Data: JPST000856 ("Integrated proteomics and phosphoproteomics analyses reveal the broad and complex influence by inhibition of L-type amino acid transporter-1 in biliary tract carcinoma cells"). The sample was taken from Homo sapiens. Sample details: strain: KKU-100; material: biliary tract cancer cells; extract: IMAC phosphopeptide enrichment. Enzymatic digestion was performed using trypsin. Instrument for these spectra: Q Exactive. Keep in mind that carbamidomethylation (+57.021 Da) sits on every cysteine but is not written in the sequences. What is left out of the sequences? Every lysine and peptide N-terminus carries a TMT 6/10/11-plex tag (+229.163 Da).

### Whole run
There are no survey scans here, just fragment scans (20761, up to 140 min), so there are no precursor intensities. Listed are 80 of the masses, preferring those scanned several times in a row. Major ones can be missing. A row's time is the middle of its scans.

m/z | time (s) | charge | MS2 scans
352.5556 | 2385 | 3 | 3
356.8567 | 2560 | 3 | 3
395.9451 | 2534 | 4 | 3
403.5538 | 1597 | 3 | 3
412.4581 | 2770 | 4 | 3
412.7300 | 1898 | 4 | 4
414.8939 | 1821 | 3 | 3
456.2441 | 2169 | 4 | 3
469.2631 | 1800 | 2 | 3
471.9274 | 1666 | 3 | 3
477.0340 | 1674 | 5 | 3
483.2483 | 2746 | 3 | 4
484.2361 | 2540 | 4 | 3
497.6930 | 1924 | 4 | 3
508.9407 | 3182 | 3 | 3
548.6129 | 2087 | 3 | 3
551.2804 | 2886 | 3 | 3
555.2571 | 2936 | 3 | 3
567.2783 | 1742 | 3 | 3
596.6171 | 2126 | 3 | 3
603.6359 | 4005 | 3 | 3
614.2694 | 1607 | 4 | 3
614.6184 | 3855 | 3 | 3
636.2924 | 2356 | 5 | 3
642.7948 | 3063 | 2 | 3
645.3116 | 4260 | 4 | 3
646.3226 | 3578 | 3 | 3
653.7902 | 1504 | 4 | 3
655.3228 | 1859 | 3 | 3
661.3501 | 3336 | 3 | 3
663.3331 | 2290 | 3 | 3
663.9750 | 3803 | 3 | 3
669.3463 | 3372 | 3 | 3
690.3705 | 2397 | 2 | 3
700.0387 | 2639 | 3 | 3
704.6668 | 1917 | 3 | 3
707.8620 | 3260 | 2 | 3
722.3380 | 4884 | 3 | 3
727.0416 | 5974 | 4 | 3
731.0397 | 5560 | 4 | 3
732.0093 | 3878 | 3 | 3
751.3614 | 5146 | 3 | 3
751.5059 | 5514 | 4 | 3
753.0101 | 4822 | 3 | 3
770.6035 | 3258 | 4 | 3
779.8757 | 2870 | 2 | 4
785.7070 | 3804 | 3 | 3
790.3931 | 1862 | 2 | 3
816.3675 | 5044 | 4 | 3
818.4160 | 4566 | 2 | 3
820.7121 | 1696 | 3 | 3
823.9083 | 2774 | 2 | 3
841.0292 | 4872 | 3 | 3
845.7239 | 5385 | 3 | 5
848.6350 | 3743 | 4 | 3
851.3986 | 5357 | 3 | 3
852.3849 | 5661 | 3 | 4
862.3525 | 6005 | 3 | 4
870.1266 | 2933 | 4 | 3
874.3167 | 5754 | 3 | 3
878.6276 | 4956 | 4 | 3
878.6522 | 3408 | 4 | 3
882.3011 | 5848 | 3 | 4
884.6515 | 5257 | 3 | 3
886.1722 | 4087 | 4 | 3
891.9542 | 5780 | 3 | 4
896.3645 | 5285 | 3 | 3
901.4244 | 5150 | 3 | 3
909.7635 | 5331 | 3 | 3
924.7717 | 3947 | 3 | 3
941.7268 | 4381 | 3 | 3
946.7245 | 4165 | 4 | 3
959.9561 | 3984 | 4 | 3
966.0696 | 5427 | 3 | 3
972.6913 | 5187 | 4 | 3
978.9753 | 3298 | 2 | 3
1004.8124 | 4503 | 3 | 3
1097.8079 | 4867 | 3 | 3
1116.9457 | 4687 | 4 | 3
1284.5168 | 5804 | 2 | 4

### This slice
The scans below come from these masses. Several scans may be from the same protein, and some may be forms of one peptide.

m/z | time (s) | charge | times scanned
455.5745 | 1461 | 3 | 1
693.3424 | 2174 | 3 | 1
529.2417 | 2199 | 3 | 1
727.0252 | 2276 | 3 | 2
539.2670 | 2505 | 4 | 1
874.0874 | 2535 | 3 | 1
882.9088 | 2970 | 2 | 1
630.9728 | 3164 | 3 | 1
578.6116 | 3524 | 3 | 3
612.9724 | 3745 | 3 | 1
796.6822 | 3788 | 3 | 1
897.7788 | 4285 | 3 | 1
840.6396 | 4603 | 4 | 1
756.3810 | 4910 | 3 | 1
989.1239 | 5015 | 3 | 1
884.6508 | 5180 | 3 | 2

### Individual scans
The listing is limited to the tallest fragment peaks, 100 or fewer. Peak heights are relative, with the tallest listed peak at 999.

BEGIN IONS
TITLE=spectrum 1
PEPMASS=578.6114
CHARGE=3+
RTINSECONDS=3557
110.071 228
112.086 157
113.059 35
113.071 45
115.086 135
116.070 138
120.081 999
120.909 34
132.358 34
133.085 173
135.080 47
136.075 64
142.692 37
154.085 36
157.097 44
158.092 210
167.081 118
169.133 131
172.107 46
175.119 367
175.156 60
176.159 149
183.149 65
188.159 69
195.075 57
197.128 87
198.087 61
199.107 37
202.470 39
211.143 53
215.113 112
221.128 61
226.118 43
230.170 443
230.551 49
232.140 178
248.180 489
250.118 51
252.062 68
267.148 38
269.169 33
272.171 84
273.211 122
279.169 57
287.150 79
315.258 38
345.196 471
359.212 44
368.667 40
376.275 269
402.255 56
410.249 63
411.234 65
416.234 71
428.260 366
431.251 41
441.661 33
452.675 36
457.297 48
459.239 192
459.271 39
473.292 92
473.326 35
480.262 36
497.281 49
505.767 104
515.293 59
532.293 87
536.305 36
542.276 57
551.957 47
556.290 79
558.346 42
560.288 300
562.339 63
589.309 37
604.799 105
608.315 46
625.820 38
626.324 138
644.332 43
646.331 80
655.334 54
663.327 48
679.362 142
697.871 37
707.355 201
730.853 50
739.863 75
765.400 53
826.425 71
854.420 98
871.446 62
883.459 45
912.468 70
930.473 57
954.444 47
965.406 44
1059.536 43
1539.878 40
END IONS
Ions assigned:
112.086 Imm-R-NH3
120.081 Imm-F
157.097 int. VG
158.092 y1-NH3
169.133 int. PV-CO
175.119 y1
197.128 int. PV
215.113 y2-NH3
230.170 tag ion
232.140 y2
345.196 b1
410.249 y4-H2O
411.234 y4-NH3
428.260 y4
459.239 b2
497.281 y5-H3PO4
505.767 b6++
532.293 a3
542.276 b3-H2O
560.288 b3
589.309 y10-H3PO4++
604.799 b8-H3PO4++
626.324 y6-H3PO4
646.331 y11-H3PO4++
679.362 a4
707.355 b4
826.425 a5
854.420 b5
Peptide: DNTFFRES(+79.97)PVGR (99%)

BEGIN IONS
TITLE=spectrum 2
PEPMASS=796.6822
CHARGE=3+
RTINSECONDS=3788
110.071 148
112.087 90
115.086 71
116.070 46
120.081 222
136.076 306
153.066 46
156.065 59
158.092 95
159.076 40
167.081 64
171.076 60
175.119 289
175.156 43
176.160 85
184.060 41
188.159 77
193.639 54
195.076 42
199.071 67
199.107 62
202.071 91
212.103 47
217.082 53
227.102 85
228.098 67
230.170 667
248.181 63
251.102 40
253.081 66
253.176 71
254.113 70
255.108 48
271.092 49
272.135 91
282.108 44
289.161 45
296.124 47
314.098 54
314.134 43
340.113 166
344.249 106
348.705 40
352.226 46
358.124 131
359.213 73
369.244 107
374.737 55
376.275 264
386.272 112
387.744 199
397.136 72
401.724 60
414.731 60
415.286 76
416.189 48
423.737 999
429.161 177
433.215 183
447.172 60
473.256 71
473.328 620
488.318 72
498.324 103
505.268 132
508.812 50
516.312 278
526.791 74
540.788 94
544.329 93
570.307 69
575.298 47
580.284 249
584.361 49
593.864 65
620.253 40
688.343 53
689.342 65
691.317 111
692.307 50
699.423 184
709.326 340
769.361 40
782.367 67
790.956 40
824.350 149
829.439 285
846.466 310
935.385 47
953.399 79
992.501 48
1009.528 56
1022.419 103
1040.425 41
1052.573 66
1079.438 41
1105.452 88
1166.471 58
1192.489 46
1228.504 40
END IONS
Ions assigned:
112.087 Imm-R-NH3
120.081 Imm-F
136.076 Imm-Y
158.092 y1-NH3
175.119 y1
193.639 b1++
199.071 int. TD-H2O
199.107 int. PT
217.082 int. TD
230.170 tag ion
272.135 y2-NH3
289.161 y2
296.124 int. PTD-H2O
314.134 int. PTD
386.272 b1
414.731 b5-H2O++
416.189 y4-NH3
423.737 b5++
433.215 y4
505.268 b6++
516.312 b2-NH3
540.788 b7++
575.298 b8-H3PO4++
580.284 y5
691.317 y6-H2O
709.326 y6
824.350 y7
829.439 b5-NH3
846.466 b5
935.385 y8-H2O
953.399 y8
992.501 b6-NH3
1009.528 b6
1022.419 y9-H2O
1040.425 y9
Peptide: RFPTDYAS(+79.97)TSEDEFGSNR (85%); else RFPTDYAST(+79.97)SEDEFGSNR (10%); else RFPTDYASTS(+79.97)EDEFGSNR (5%)

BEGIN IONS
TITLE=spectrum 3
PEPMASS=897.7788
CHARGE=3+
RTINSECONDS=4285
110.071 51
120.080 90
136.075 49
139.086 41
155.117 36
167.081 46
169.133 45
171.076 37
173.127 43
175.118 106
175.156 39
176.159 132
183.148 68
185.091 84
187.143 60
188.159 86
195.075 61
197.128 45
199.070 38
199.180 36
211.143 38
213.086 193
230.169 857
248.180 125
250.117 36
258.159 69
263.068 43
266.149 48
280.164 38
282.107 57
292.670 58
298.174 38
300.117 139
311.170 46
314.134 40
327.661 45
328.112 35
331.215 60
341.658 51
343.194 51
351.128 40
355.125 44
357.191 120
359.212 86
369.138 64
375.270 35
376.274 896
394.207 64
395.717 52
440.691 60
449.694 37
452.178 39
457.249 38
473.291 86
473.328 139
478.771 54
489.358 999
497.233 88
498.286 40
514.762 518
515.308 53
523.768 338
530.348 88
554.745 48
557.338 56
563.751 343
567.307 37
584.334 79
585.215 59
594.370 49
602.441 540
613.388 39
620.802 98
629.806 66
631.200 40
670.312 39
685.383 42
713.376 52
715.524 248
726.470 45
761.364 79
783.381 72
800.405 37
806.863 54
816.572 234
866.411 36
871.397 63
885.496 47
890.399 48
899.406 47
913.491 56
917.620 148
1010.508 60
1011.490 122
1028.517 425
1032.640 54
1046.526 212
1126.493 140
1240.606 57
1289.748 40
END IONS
Ions assigned:
185.091 int. DP-CO
213.086 int. DP
230.169 tag ion
258.159 b2++
263.068 int. M(+15.99)D
282.107 int. PDS-H2O
292.670 b3-H3PO4++
300.117 int. PDS
328.112 int. DPD
331.215 a1
341.658 b3++
357.191 b4-H3PO4++
359.212 b1
376.274 y1
440.691 b5-H2O++
449.694 b5++
457.249 b6-H3PO4++
489.358 y2
497.233 b6-H2O++
498.286 b2-NH3
514.762 b7-H3PO4++
515.308 b2
554.745 b7-H2O++
563.751 b7++
584.334 b3-H3PO4
602.441 y3
620.802 b9-H3PO4++
713.376 b4-H3PO4
715.524 y4
800.405 b5-H3PO4
816.572 y5
913.491 b6-H3PO4
917.620 y6
1028.517 b7-H3PO4
1032.640 y7
1126.493 b7
1240.606 b9-H3PO4
1289.748 y10-CH4SO
Peptide: ERS(+79.97)ESLDPDSSM(+15.99)DTTLILK (99%)

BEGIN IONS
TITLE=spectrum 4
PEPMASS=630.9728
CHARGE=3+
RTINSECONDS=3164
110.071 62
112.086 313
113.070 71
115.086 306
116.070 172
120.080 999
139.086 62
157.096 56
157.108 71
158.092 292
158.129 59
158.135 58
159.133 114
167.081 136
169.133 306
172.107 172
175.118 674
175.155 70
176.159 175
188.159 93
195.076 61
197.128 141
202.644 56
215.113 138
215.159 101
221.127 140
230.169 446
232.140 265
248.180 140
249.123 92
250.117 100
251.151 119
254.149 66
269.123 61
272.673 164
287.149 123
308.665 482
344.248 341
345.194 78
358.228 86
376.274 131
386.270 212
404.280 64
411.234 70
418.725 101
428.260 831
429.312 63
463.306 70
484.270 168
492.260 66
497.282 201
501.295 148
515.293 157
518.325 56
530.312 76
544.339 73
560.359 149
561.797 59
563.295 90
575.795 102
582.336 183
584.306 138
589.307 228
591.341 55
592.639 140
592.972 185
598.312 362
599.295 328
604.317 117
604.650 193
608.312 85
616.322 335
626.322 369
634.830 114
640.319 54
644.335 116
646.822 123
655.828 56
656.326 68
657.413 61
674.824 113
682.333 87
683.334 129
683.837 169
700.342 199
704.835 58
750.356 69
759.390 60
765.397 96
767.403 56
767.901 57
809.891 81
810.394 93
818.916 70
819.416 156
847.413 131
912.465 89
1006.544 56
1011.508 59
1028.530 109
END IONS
Compared with scan 1, this peptide measures about 157.08 Da heavier. The peaks in common include that scan's y1, y2 and y4. Shifted by that mass: that scan's b2 to 616.322 (b3 here).
Ions assigned:
112.086 Imm-R-NH3
120.080 Imm-F
157.096 int. VG
157.108 y1-H2O
158.092 y1-NH3
169.133 int. PV-CO
175.118 y1
197.128 int. PV
215.113 y2-NH3
230.169 tag ion
232.140 y2
251.151 b2++
254.149 int. PVG
308.665 b3++
386.270 b1
411.234 y4-NH3
428.260 y4
484.270 b2-NH3
497.282 y5-H2O
501.295 b2
515.293 y5
589.307 y10-H3PO4++
598.312 precursor-H3PO4+++
599.295 b3-NH3
616.322 b3
626.322 y6-H2O
644.335 y6
646.822 y11-H3PO4++
683.334 b9-H3PO4++
683.837 b9-H3PO4++ 13C
Peptide: RDN(+0.98)T(+79.97)FFRESPVGR (90%)

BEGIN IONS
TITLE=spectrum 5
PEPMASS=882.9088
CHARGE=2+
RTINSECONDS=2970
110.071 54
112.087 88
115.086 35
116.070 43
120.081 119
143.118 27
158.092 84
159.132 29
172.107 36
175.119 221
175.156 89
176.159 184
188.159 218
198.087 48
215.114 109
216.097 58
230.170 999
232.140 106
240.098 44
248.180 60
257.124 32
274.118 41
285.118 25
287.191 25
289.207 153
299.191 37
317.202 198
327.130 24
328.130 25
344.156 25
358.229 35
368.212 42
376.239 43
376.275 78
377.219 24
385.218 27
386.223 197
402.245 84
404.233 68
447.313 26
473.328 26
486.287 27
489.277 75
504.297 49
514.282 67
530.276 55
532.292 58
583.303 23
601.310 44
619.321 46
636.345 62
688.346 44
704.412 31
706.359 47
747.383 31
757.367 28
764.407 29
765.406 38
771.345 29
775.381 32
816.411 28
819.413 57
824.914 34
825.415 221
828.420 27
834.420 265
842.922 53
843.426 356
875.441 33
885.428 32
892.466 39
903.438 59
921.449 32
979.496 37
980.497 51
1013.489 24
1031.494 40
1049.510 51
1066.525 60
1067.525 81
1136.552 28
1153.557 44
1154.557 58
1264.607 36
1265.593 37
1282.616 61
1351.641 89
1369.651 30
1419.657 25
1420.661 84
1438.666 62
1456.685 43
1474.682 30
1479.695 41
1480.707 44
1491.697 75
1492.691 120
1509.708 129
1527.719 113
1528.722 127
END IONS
Ions assigned:
112.087 Imm-R-NH3
120.081 Imm-F
158.092 y1-NH3
175.119 y1
215.114 y2-NH3
230.170 tag ion
232.140 y2
289.207 a1
317.202 b1
344.156 int. SQQ
376.239 a2
385.218 y4-NH3
386.223 b2-H2O
402.245 y4
404.233 b2
489.277 y5
504.297 a3
514.282 b3-H2O
532.292 b3
601.310 b4-H3PO4
619.321 y6-NH3
636.345 y6
688.346 b5-H3PO4
747.383 y7-NH3
764.407 y7
775.381 b6-H3PO4
875.441 y8-NH3
892.466 y8
903.438 b7-H3PO4
979.496 y9
1031.494 b8-H3PO4
1066.525 y10
1265.593 b10-H3PO4
Peptide: SSQS(+79.97)SSQQFSGIGR (65%); else SS(+79.97)QSSSQQFSGIGR (20%); else SSQSS(+79.97)SQQFSGIGR (10%)

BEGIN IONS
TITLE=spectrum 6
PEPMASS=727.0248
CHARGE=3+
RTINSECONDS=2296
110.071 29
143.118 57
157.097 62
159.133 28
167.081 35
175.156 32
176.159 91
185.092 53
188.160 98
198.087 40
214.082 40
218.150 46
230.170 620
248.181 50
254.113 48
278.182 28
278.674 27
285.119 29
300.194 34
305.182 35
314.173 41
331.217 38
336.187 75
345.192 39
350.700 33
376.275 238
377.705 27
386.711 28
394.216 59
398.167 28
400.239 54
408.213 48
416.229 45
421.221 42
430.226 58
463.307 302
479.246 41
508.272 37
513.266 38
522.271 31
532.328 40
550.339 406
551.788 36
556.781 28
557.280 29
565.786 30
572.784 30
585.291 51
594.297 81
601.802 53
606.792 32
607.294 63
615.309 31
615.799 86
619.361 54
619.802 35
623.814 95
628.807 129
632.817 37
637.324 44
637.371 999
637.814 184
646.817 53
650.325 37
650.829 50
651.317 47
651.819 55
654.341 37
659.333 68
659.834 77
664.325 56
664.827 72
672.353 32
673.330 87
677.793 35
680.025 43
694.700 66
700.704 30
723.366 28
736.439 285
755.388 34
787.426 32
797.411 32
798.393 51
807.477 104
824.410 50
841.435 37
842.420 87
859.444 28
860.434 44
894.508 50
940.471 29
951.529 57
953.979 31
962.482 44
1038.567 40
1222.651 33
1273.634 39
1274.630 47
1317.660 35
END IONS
Ions assigned:
157.097 int. SP-CO
167.081 int. SP-H2O
185.092 int. SP
230.170 tag ion
278.674 b3-H3PO4++
331.217 b1
336.187 b4-H3PO4++
376.275 y1
386.711 b5-H3PO4++
400.239 b2-H3PO4
430.226 b6-H3PO4++
463.307 y2
522.271 b8-H3PO4++
532.328 y3-H2O
550.339 y3
565.786 b9-H3PO4++
594.297 b10-H3PO4++
619.361 y4-H2O
637.371 y4
637.814 b11-H3PO4++
673.330 b12-H3PO4++
677.793 b11-H2O++
736.439 y5
807.477 y6
841.435 y15++
859.444 b6-H3PO4
894.508 y7
951.529 y8
1038.567 y9
1222.651 y11
Peptide: TS(+79.97)RDTSPSSGSAVSSSK (60%); else TSRDT(+79.97)SPSSGSAVSSSK (15%); else TSRDTS(+79.97)PSSGSAVSSSK (15%); else T(+79.97)SRDTSPSSGSAVSSSK (5%)

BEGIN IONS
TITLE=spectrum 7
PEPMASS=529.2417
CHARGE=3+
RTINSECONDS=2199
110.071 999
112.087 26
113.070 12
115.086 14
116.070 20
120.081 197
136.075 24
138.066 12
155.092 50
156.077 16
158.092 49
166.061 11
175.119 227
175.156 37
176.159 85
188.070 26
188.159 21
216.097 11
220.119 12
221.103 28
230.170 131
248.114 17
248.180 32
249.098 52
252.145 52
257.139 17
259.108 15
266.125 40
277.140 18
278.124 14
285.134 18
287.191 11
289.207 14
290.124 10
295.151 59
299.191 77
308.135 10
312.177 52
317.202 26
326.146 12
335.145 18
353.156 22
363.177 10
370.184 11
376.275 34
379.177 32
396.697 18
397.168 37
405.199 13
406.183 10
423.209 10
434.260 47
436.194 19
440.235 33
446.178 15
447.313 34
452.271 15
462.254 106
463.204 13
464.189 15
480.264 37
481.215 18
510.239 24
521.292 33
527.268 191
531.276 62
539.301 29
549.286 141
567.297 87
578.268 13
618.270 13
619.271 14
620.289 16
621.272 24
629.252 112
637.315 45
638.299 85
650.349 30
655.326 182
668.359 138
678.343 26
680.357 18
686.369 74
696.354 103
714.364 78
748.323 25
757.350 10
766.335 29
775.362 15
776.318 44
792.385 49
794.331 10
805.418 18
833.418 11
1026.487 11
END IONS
Ions assigned:
110.071 Imm-H
112.087 Imm-R-NH3
120.081 Imm-F
136.075 Imm-Y
158.092 y1-NH3
175.119 y1
216.097 int. QS
230.170 tag ion
257.139 int. FH-CO
266.125 int. HQ
285.134 int. FH
295.151 y2-NH3
312.177 y2
335.145 int. HQS-H2O
353.156 int. HQS
396.697 y6++
397.168 b1
423.209 y3-NH3
440.235 y3
462.254 b2-H3PO4
481.215 int. HQSQ
510.239 y4-NH3
527.268 y4
549.286 b3-H3PO4
619.271 a3
629.252 b3-H2O
637.315 y5-H2O
638.299 y5-NH3
655.326 y5
696.354 b4-H3PO4
766.335 a4
775.362 y6-NH3
776.318 b4-H2O
792.385 y6
794.331 b4
833.418 b5-H3PO4
1026.487 y8
Peptide: S(+79.97)YSFHQSQHR (95%); else SYS(+79.97)FHQSQHR (5%)

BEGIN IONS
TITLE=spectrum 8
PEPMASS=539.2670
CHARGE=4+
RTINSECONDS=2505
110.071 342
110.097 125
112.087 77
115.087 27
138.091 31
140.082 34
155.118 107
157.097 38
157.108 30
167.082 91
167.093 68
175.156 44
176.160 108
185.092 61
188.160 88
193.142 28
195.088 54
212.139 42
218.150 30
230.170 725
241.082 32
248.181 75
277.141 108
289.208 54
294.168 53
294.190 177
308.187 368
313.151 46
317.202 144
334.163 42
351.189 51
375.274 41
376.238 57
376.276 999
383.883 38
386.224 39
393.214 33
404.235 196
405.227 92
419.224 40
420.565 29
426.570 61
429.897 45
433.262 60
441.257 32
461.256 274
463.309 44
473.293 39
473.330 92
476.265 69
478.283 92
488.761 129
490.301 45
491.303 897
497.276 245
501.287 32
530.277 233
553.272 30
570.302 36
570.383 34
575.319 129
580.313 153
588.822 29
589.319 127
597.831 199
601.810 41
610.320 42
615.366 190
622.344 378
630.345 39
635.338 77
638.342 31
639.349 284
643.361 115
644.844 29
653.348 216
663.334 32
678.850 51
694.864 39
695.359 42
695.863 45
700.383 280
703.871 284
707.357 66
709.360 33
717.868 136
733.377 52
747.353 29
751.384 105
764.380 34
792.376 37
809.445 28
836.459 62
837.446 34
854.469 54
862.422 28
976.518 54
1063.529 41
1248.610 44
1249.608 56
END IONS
Ions assigned:
110.071 Imm-H
112.087 Imm-R-NH3
157.097 int. PS-CO
167.082 int. PS-H2O
167.093 int. GH-CO
185.092 int. PS
195.088 int. GH
230.170 tag ion
289.208 a1
294.168 int. HR
313.151 int. PSQ
317.202 b1
351.189 int. GHR
376.238 a2
376.276 y1
386.224 b2-H2O
404.235 b2
419.224 b7-H3PO4++
433.262 a3
461.256 b3
473.293 y2-H2O
491.303 y2
497.276 b8-H3PO4++
530.277 b4-H3PO4
589.319 b10-H3PO4++
601.810 y8-NH3++
610.320 y8++
622.344 y3
643.361 b5-H3PO4
653.348 b11-H3PO4++
678.850 y9++
700.383 b6-H3PO4
707.357 y10++
717.868 b12-H3PO4++
733.377 y4-H2O
751.384 y4
837.446 b7-H3PO4
862.422 y5-NH3
1063.529 y7
Peptide: SSGS(+79.97)LGHRPSQEMDK (99%)

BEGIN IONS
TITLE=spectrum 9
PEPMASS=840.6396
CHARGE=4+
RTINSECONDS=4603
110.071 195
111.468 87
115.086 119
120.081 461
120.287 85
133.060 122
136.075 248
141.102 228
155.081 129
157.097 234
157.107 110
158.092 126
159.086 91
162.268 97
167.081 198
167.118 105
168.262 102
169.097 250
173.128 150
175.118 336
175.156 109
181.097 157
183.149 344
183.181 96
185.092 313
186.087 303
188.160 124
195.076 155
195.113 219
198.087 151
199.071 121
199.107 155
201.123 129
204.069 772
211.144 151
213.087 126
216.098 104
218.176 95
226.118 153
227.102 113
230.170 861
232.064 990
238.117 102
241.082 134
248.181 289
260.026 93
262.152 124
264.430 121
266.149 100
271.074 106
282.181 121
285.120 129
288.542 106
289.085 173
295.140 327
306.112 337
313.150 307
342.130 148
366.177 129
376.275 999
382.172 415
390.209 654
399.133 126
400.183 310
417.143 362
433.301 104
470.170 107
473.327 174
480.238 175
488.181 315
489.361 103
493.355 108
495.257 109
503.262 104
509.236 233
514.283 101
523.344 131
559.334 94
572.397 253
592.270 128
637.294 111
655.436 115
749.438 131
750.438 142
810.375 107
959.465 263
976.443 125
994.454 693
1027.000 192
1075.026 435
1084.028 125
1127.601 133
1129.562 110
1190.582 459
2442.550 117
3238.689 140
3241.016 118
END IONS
Ions assigned: no ion series assigned
Peptide: no peptide assigned

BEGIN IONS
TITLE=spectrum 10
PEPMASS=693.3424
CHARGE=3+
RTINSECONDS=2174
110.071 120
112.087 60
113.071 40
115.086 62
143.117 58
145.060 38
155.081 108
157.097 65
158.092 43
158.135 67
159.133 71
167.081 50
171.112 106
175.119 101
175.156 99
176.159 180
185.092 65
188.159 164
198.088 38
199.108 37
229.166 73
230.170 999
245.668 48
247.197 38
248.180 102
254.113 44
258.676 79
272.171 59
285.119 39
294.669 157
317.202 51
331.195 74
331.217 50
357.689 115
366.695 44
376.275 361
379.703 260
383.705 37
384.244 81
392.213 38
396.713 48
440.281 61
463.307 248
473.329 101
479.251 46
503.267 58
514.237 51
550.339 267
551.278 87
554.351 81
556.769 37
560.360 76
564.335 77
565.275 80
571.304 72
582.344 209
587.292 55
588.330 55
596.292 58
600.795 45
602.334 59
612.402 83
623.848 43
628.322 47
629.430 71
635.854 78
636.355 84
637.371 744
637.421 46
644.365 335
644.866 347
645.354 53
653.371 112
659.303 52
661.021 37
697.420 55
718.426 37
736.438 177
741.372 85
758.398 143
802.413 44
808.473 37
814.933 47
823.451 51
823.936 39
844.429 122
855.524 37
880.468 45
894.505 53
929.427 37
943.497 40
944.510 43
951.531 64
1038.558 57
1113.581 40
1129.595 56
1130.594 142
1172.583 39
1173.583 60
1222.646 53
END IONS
Ions assigned:
112.087 Imm-R-NH3
230.170 tag ion
294.669 b3++
317.202 b1
376.275 y1
379.703 b5-H3PO4++
463.307 y2
550.339 y3
571.304 b3-NH3
587.292 b10-H3PO4++
588.330 b3
637.371 y4
718.426 y5-H2O
736.438 y5
758.398 b5-H3PO4
894.505 y7
951.531 y8
1038.558 y9
1222.646 y11
Peptide: SRDTS(+79.97)PSSGSAVSSSK (95%); else SRDT(+79.97)SPSSGSAVSSSK (5%)

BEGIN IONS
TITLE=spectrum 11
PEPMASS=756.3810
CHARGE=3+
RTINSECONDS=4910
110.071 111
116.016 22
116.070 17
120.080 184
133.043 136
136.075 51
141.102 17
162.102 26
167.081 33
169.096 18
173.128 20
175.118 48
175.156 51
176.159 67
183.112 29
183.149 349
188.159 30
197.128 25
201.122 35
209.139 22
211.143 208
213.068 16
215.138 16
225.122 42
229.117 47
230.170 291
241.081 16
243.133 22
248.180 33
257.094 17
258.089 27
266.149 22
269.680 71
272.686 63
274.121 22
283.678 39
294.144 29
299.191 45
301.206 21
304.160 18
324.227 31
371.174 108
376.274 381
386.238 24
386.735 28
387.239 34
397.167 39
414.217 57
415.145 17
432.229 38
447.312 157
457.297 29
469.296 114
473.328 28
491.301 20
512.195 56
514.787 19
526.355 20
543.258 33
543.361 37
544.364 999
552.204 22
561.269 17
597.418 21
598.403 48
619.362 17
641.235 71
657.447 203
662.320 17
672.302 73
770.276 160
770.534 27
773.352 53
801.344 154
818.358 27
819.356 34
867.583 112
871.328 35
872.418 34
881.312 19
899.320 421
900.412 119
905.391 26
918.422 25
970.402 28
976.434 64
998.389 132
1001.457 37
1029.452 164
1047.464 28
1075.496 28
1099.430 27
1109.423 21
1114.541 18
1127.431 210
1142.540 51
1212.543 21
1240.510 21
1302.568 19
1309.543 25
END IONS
Ions assigned:
133.043 Imm-C(cam)
141.102 int. PA-CO
169.096 int. PA
183.149 int. PI-CO
201.122 int. EV-CO
211.143 int. PI
215.138 int. EL-CO
225.122 int. EL-H2O
229.117 int. EV
230.170 tag ion
243.133 int. EL
258.089 int. CP
272.686 y3++
274.121 int. LC
324.227 int. PIL
371.174 int. LCP
376.274 y1
397.167 b1
414.217 b2-H3PO4
447.312 y2
512.195 b2
526.355 y3-H2O
543.258 b3-H3PO4
544.364 y3
641.235 b3
657.447 y4
672.302 b4-H3PO4
770.276 b4
770.534 y5
801.344 b5-H3PO4
867.583 y6
871.328 a5
881.312 b5-H2O
899.320 b5
900.412 b6-H3PO4
998.389 b6
1029.452 b7-H3PO4
1099.430 a7
1109.423 b7-H2O
1127.431 b7
1142.540 b8-H3PO4
1240.510 b8
1302.568 b9-H3PO4
Peptide: S(+79.97)DEEEVELCPILPAK (99%)

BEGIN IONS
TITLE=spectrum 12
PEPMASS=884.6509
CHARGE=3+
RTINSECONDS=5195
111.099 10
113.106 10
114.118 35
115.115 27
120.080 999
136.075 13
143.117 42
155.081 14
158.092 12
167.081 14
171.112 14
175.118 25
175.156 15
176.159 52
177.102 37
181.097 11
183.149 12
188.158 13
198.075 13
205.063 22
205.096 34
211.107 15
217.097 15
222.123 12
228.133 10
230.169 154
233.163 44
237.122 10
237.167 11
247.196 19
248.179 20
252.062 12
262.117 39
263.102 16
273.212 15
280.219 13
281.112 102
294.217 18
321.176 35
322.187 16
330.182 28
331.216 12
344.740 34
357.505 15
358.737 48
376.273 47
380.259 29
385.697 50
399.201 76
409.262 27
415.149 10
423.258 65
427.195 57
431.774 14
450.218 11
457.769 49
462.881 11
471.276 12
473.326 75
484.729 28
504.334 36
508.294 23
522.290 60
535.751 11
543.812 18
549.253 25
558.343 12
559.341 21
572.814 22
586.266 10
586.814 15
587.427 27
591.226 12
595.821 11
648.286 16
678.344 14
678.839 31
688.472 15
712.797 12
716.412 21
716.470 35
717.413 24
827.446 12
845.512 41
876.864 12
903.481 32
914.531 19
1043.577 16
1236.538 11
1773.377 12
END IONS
Ions assigned: no ion series assigned
Peptide: no reliable match

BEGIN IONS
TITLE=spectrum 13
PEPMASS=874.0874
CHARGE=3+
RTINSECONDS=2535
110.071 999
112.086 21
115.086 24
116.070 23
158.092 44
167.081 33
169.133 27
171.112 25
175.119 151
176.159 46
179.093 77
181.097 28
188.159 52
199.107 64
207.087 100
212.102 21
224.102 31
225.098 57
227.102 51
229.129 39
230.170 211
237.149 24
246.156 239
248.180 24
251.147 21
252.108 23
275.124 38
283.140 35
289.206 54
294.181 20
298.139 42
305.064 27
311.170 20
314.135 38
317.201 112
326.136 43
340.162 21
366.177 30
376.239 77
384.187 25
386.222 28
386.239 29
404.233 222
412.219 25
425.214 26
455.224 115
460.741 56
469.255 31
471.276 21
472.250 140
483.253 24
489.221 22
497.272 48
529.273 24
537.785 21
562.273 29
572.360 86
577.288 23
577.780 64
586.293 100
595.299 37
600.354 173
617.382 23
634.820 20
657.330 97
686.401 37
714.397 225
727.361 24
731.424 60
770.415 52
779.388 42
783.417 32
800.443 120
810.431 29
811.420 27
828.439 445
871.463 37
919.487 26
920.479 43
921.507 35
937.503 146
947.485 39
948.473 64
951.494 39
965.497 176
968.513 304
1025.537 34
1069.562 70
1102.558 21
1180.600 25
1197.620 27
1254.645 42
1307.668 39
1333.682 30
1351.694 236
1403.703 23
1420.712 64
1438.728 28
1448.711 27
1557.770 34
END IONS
Ions assigned:
110.071 Imm-H
112.086 Imm-R-NH3
158.092 y1-NH3
171.112 int. LG
175.119 y1
181.097 int. TP-H2O
199.107 int. TP
227.102 int. PE
229.129 y2-NH3
230.170 tag ion
246.156 y2
252.108 int. NH
275.124 int. HH
283.140 int. PGQ
289.206 a1
298.139 int. PEA
305.064 int. HS(+79.97)
311.170 int. PVN
317.201 b1
376.239 a2
384.187 int. PGQT
386.222 b2-H2O
404.233 b2
425.214 int. PVNN
455.224 y4-NH3
472.250 y4
483.253 b7++
497.272 int. PTLGQ
562.273 int. PVNNH
572.360 a4
586.293 b9-H3PO4++
600.354 b4
634.820 b10-H3PO4++
657.330 y6
686.401 a5
714.397 b5
727.361 b12-H3PO4++
770.415 y7
779.388 y15-H3PO4++
800.443 a6
810.431 b6-H2O
811.420 b6-NH3
828.439 b6
871.463 y8
937.503 a7
947.485 b7-H2O
948.473 b7-NH3
951.494 y9-NH3
965.497 b7
968.513 y9
1069.562 y10
1102.558 b8
1180.600 y11-NH3
1197.620 y11
1254.645 y12
1333.682 y13-H2O
1351.694 y13
1420.712 y14-H3PO4
1557.770 y15-H3PO4
Peptide: SSPVNNHHS(+79.97)PGQTPTLGQPEAR (99%)

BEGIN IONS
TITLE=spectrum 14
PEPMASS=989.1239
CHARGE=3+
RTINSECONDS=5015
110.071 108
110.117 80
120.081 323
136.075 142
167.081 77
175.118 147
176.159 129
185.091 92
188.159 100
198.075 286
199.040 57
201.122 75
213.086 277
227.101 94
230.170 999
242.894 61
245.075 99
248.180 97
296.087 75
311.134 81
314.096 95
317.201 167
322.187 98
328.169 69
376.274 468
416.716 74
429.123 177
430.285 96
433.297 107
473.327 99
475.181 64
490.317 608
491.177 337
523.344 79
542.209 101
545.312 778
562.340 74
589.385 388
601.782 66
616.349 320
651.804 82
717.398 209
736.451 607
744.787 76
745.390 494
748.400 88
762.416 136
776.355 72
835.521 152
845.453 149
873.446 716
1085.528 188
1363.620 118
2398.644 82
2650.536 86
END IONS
Ions assigned: no ion series assigned
Peptide: not identified

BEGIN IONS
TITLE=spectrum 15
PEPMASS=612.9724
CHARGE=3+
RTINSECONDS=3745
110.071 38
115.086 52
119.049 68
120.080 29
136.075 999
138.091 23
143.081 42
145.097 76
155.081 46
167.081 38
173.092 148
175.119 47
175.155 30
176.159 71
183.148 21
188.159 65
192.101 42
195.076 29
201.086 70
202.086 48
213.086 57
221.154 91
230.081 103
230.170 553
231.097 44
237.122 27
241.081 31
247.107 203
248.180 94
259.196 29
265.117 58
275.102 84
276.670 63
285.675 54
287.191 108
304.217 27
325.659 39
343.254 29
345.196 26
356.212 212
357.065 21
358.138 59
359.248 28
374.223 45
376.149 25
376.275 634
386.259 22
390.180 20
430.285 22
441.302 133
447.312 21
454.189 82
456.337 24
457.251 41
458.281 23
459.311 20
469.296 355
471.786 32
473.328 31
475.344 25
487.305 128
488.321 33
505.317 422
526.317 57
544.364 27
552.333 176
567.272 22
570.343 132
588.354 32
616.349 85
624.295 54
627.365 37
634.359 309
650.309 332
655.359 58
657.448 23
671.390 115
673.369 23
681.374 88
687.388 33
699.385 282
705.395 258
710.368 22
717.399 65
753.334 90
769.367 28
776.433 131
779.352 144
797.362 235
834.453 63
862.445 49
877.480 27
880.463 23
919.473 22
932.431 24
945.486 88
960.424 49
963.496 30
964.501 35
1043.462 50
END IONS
Ions assigned:
115.086 int. AA-CO
136.075 Imm-Y
143.081 int. AA
145.097 int. TA-CO
155.081 int. TA-H2O
173.092 int. TA
201.086 int. AE
213.086 int. TE-H2O
230.170 tag ion
231.097 int. TE
237.122 int. YT-CO
247.107 int. YT-H2O
259.196 a1
265.117 int. YT
287.191 b1
356.212 b2-H3PO4
359.248 y1-NH3
376.275 y1
454.189 b2
469.296 b3-H3PO4
487.305 y2-H2O
505.317 y2
567.272 b3
570.343 b4-H3PO4
616.349 y3-H2O
634.359 y3
650.309 b4-H2O
687.388 y4-H2O
699.385 b5-H3PO4
705.395 y4
769.367 a5
776.433 y5
779.352 b5-H2O
797.362 b5
862.445 b6-H3PO4
877.480 y6
932.431 a6
960.424 b6
963.496 b7-H3PO4
964.501 b7-H3PO4 13C
1043.462 b7-H2O
Peptide: GS(+79.97)ITEYTAAEEK (99%)

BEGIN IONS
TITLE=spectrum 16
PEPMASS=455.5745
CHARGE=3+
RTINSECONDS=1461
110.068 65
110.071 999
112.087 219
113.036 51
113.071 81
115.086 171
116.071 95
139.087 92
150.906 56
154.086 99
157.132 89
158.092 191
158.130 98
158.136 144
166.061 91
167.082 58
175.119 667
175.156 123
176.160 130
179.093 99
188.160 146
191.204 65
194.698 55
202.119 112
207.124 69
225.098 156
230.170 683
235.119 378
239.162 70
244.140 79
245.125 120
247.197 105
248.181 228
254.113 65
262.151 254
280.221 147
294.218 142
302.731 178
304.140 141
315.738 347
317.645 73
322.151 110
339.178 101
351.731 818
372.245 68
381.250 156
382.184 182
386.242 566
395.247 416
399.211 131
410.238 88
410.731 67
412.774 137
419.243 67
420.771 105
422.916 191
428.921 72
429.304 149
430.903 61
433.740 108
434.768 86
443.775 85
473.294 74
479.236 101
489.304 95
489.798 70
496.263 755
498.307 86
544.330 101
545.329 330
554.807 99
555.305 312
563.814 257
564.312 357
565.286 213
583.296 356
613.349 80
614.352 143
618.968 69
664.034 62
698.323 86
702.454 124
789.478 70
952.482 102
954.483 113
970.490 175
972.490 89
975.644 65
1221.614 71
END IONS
Ions assigned:
110.071 Imm-H
112.087 Imm-R-NH3
158.092 y1-NH3
175.119 y1
230.170 tag ion
244.140 y2-H2O
245.125 y2-NH3
262.151 y2
294.218 b1++
304.140 int. PHS-H2O
322.151 int. PHS
351.731 b2++
382.184 y3-NH3
386.242 b3-H3PO4++
399.211 y3
422.916 precursor-H3PO4+++
434.768 b4-H3PO4++
479.236 y4-NH3
496.263 y4
565.286 y5-H3PO4
702.454 b2
Peptide: KDS(+79.97)PHSR (99%)

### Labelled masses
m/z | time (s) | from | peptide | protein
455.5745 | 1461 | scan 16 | KDS(+79.97)PHSR | PPHLN1
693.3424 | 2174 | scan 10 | SRDTS(+79.97)PSSGSAVSSSK (site uncertain) | PPHLN1
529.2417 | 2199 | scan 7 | S(+79.97)YSFHQSQHR (site uncertain) | PPHLN1
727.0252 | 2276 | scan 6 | TS(+79.97)RDTSPSSGSAVSSSK (site uncertain) | PPHLN1
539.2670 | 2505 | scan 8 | SSGS(+79.97)LGHRPSQEMDK | CEP170
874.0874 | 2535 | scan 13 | SSPVNNHHS(+79.97)PGQTPTLGQPEAR | CEP170 (or a close relative)
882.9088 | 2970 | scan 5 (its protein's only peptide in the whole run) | SSQS(+79.97)SSQQFSGIGR (site uncertain) | DDX17 (rests on one peptide)
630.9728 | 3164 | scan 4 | RDN(+0.98)T(+79.97)FFRESPVGR | PPHLN1
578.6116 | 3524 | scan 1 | DNTFFRES(+79.97)PVGR | PPHLN1
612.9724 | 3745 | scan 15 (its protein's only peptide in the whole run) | GS(+79.97)ITEYTAAEEK | BNIP2 (rests on one peptide)
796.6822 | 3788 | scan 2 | RFPTDYAS(+79.97)TSEDEFGSNR (site uncertain) | CEP170
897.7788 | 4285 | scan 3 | ERS(+79.97)ESLDPDSSM(+15.99)DTTLILK | CEP170
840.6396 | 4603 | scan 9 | unlabelled | -
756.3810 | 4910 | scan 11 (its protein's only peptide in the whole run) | S(+79.97)DEEEVELCPILPAK | NPM3 (rests on one peptide)
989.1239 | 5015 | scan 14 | unlabelled | -
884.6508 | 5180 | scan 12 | unlabelled | -

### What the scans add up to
- Scans 1, 4, 6, 7, 10 and 16: 6 peptides of Periphilin-1 (PPHLN1, Q8NEY8). These scans cover residues 125-144, 161-170 and 200-216 of its 458 residues.
- Scans 2, 3, 8 and 13: 4 peptides of Centrosomal protein of 170 kDa (CEP170, Q5SW79). These scans cover residues 463-477, 877-895, 1232-1249 and 1521-1542 of its 1584 residues. 1 of the peptides could also come from a close relative.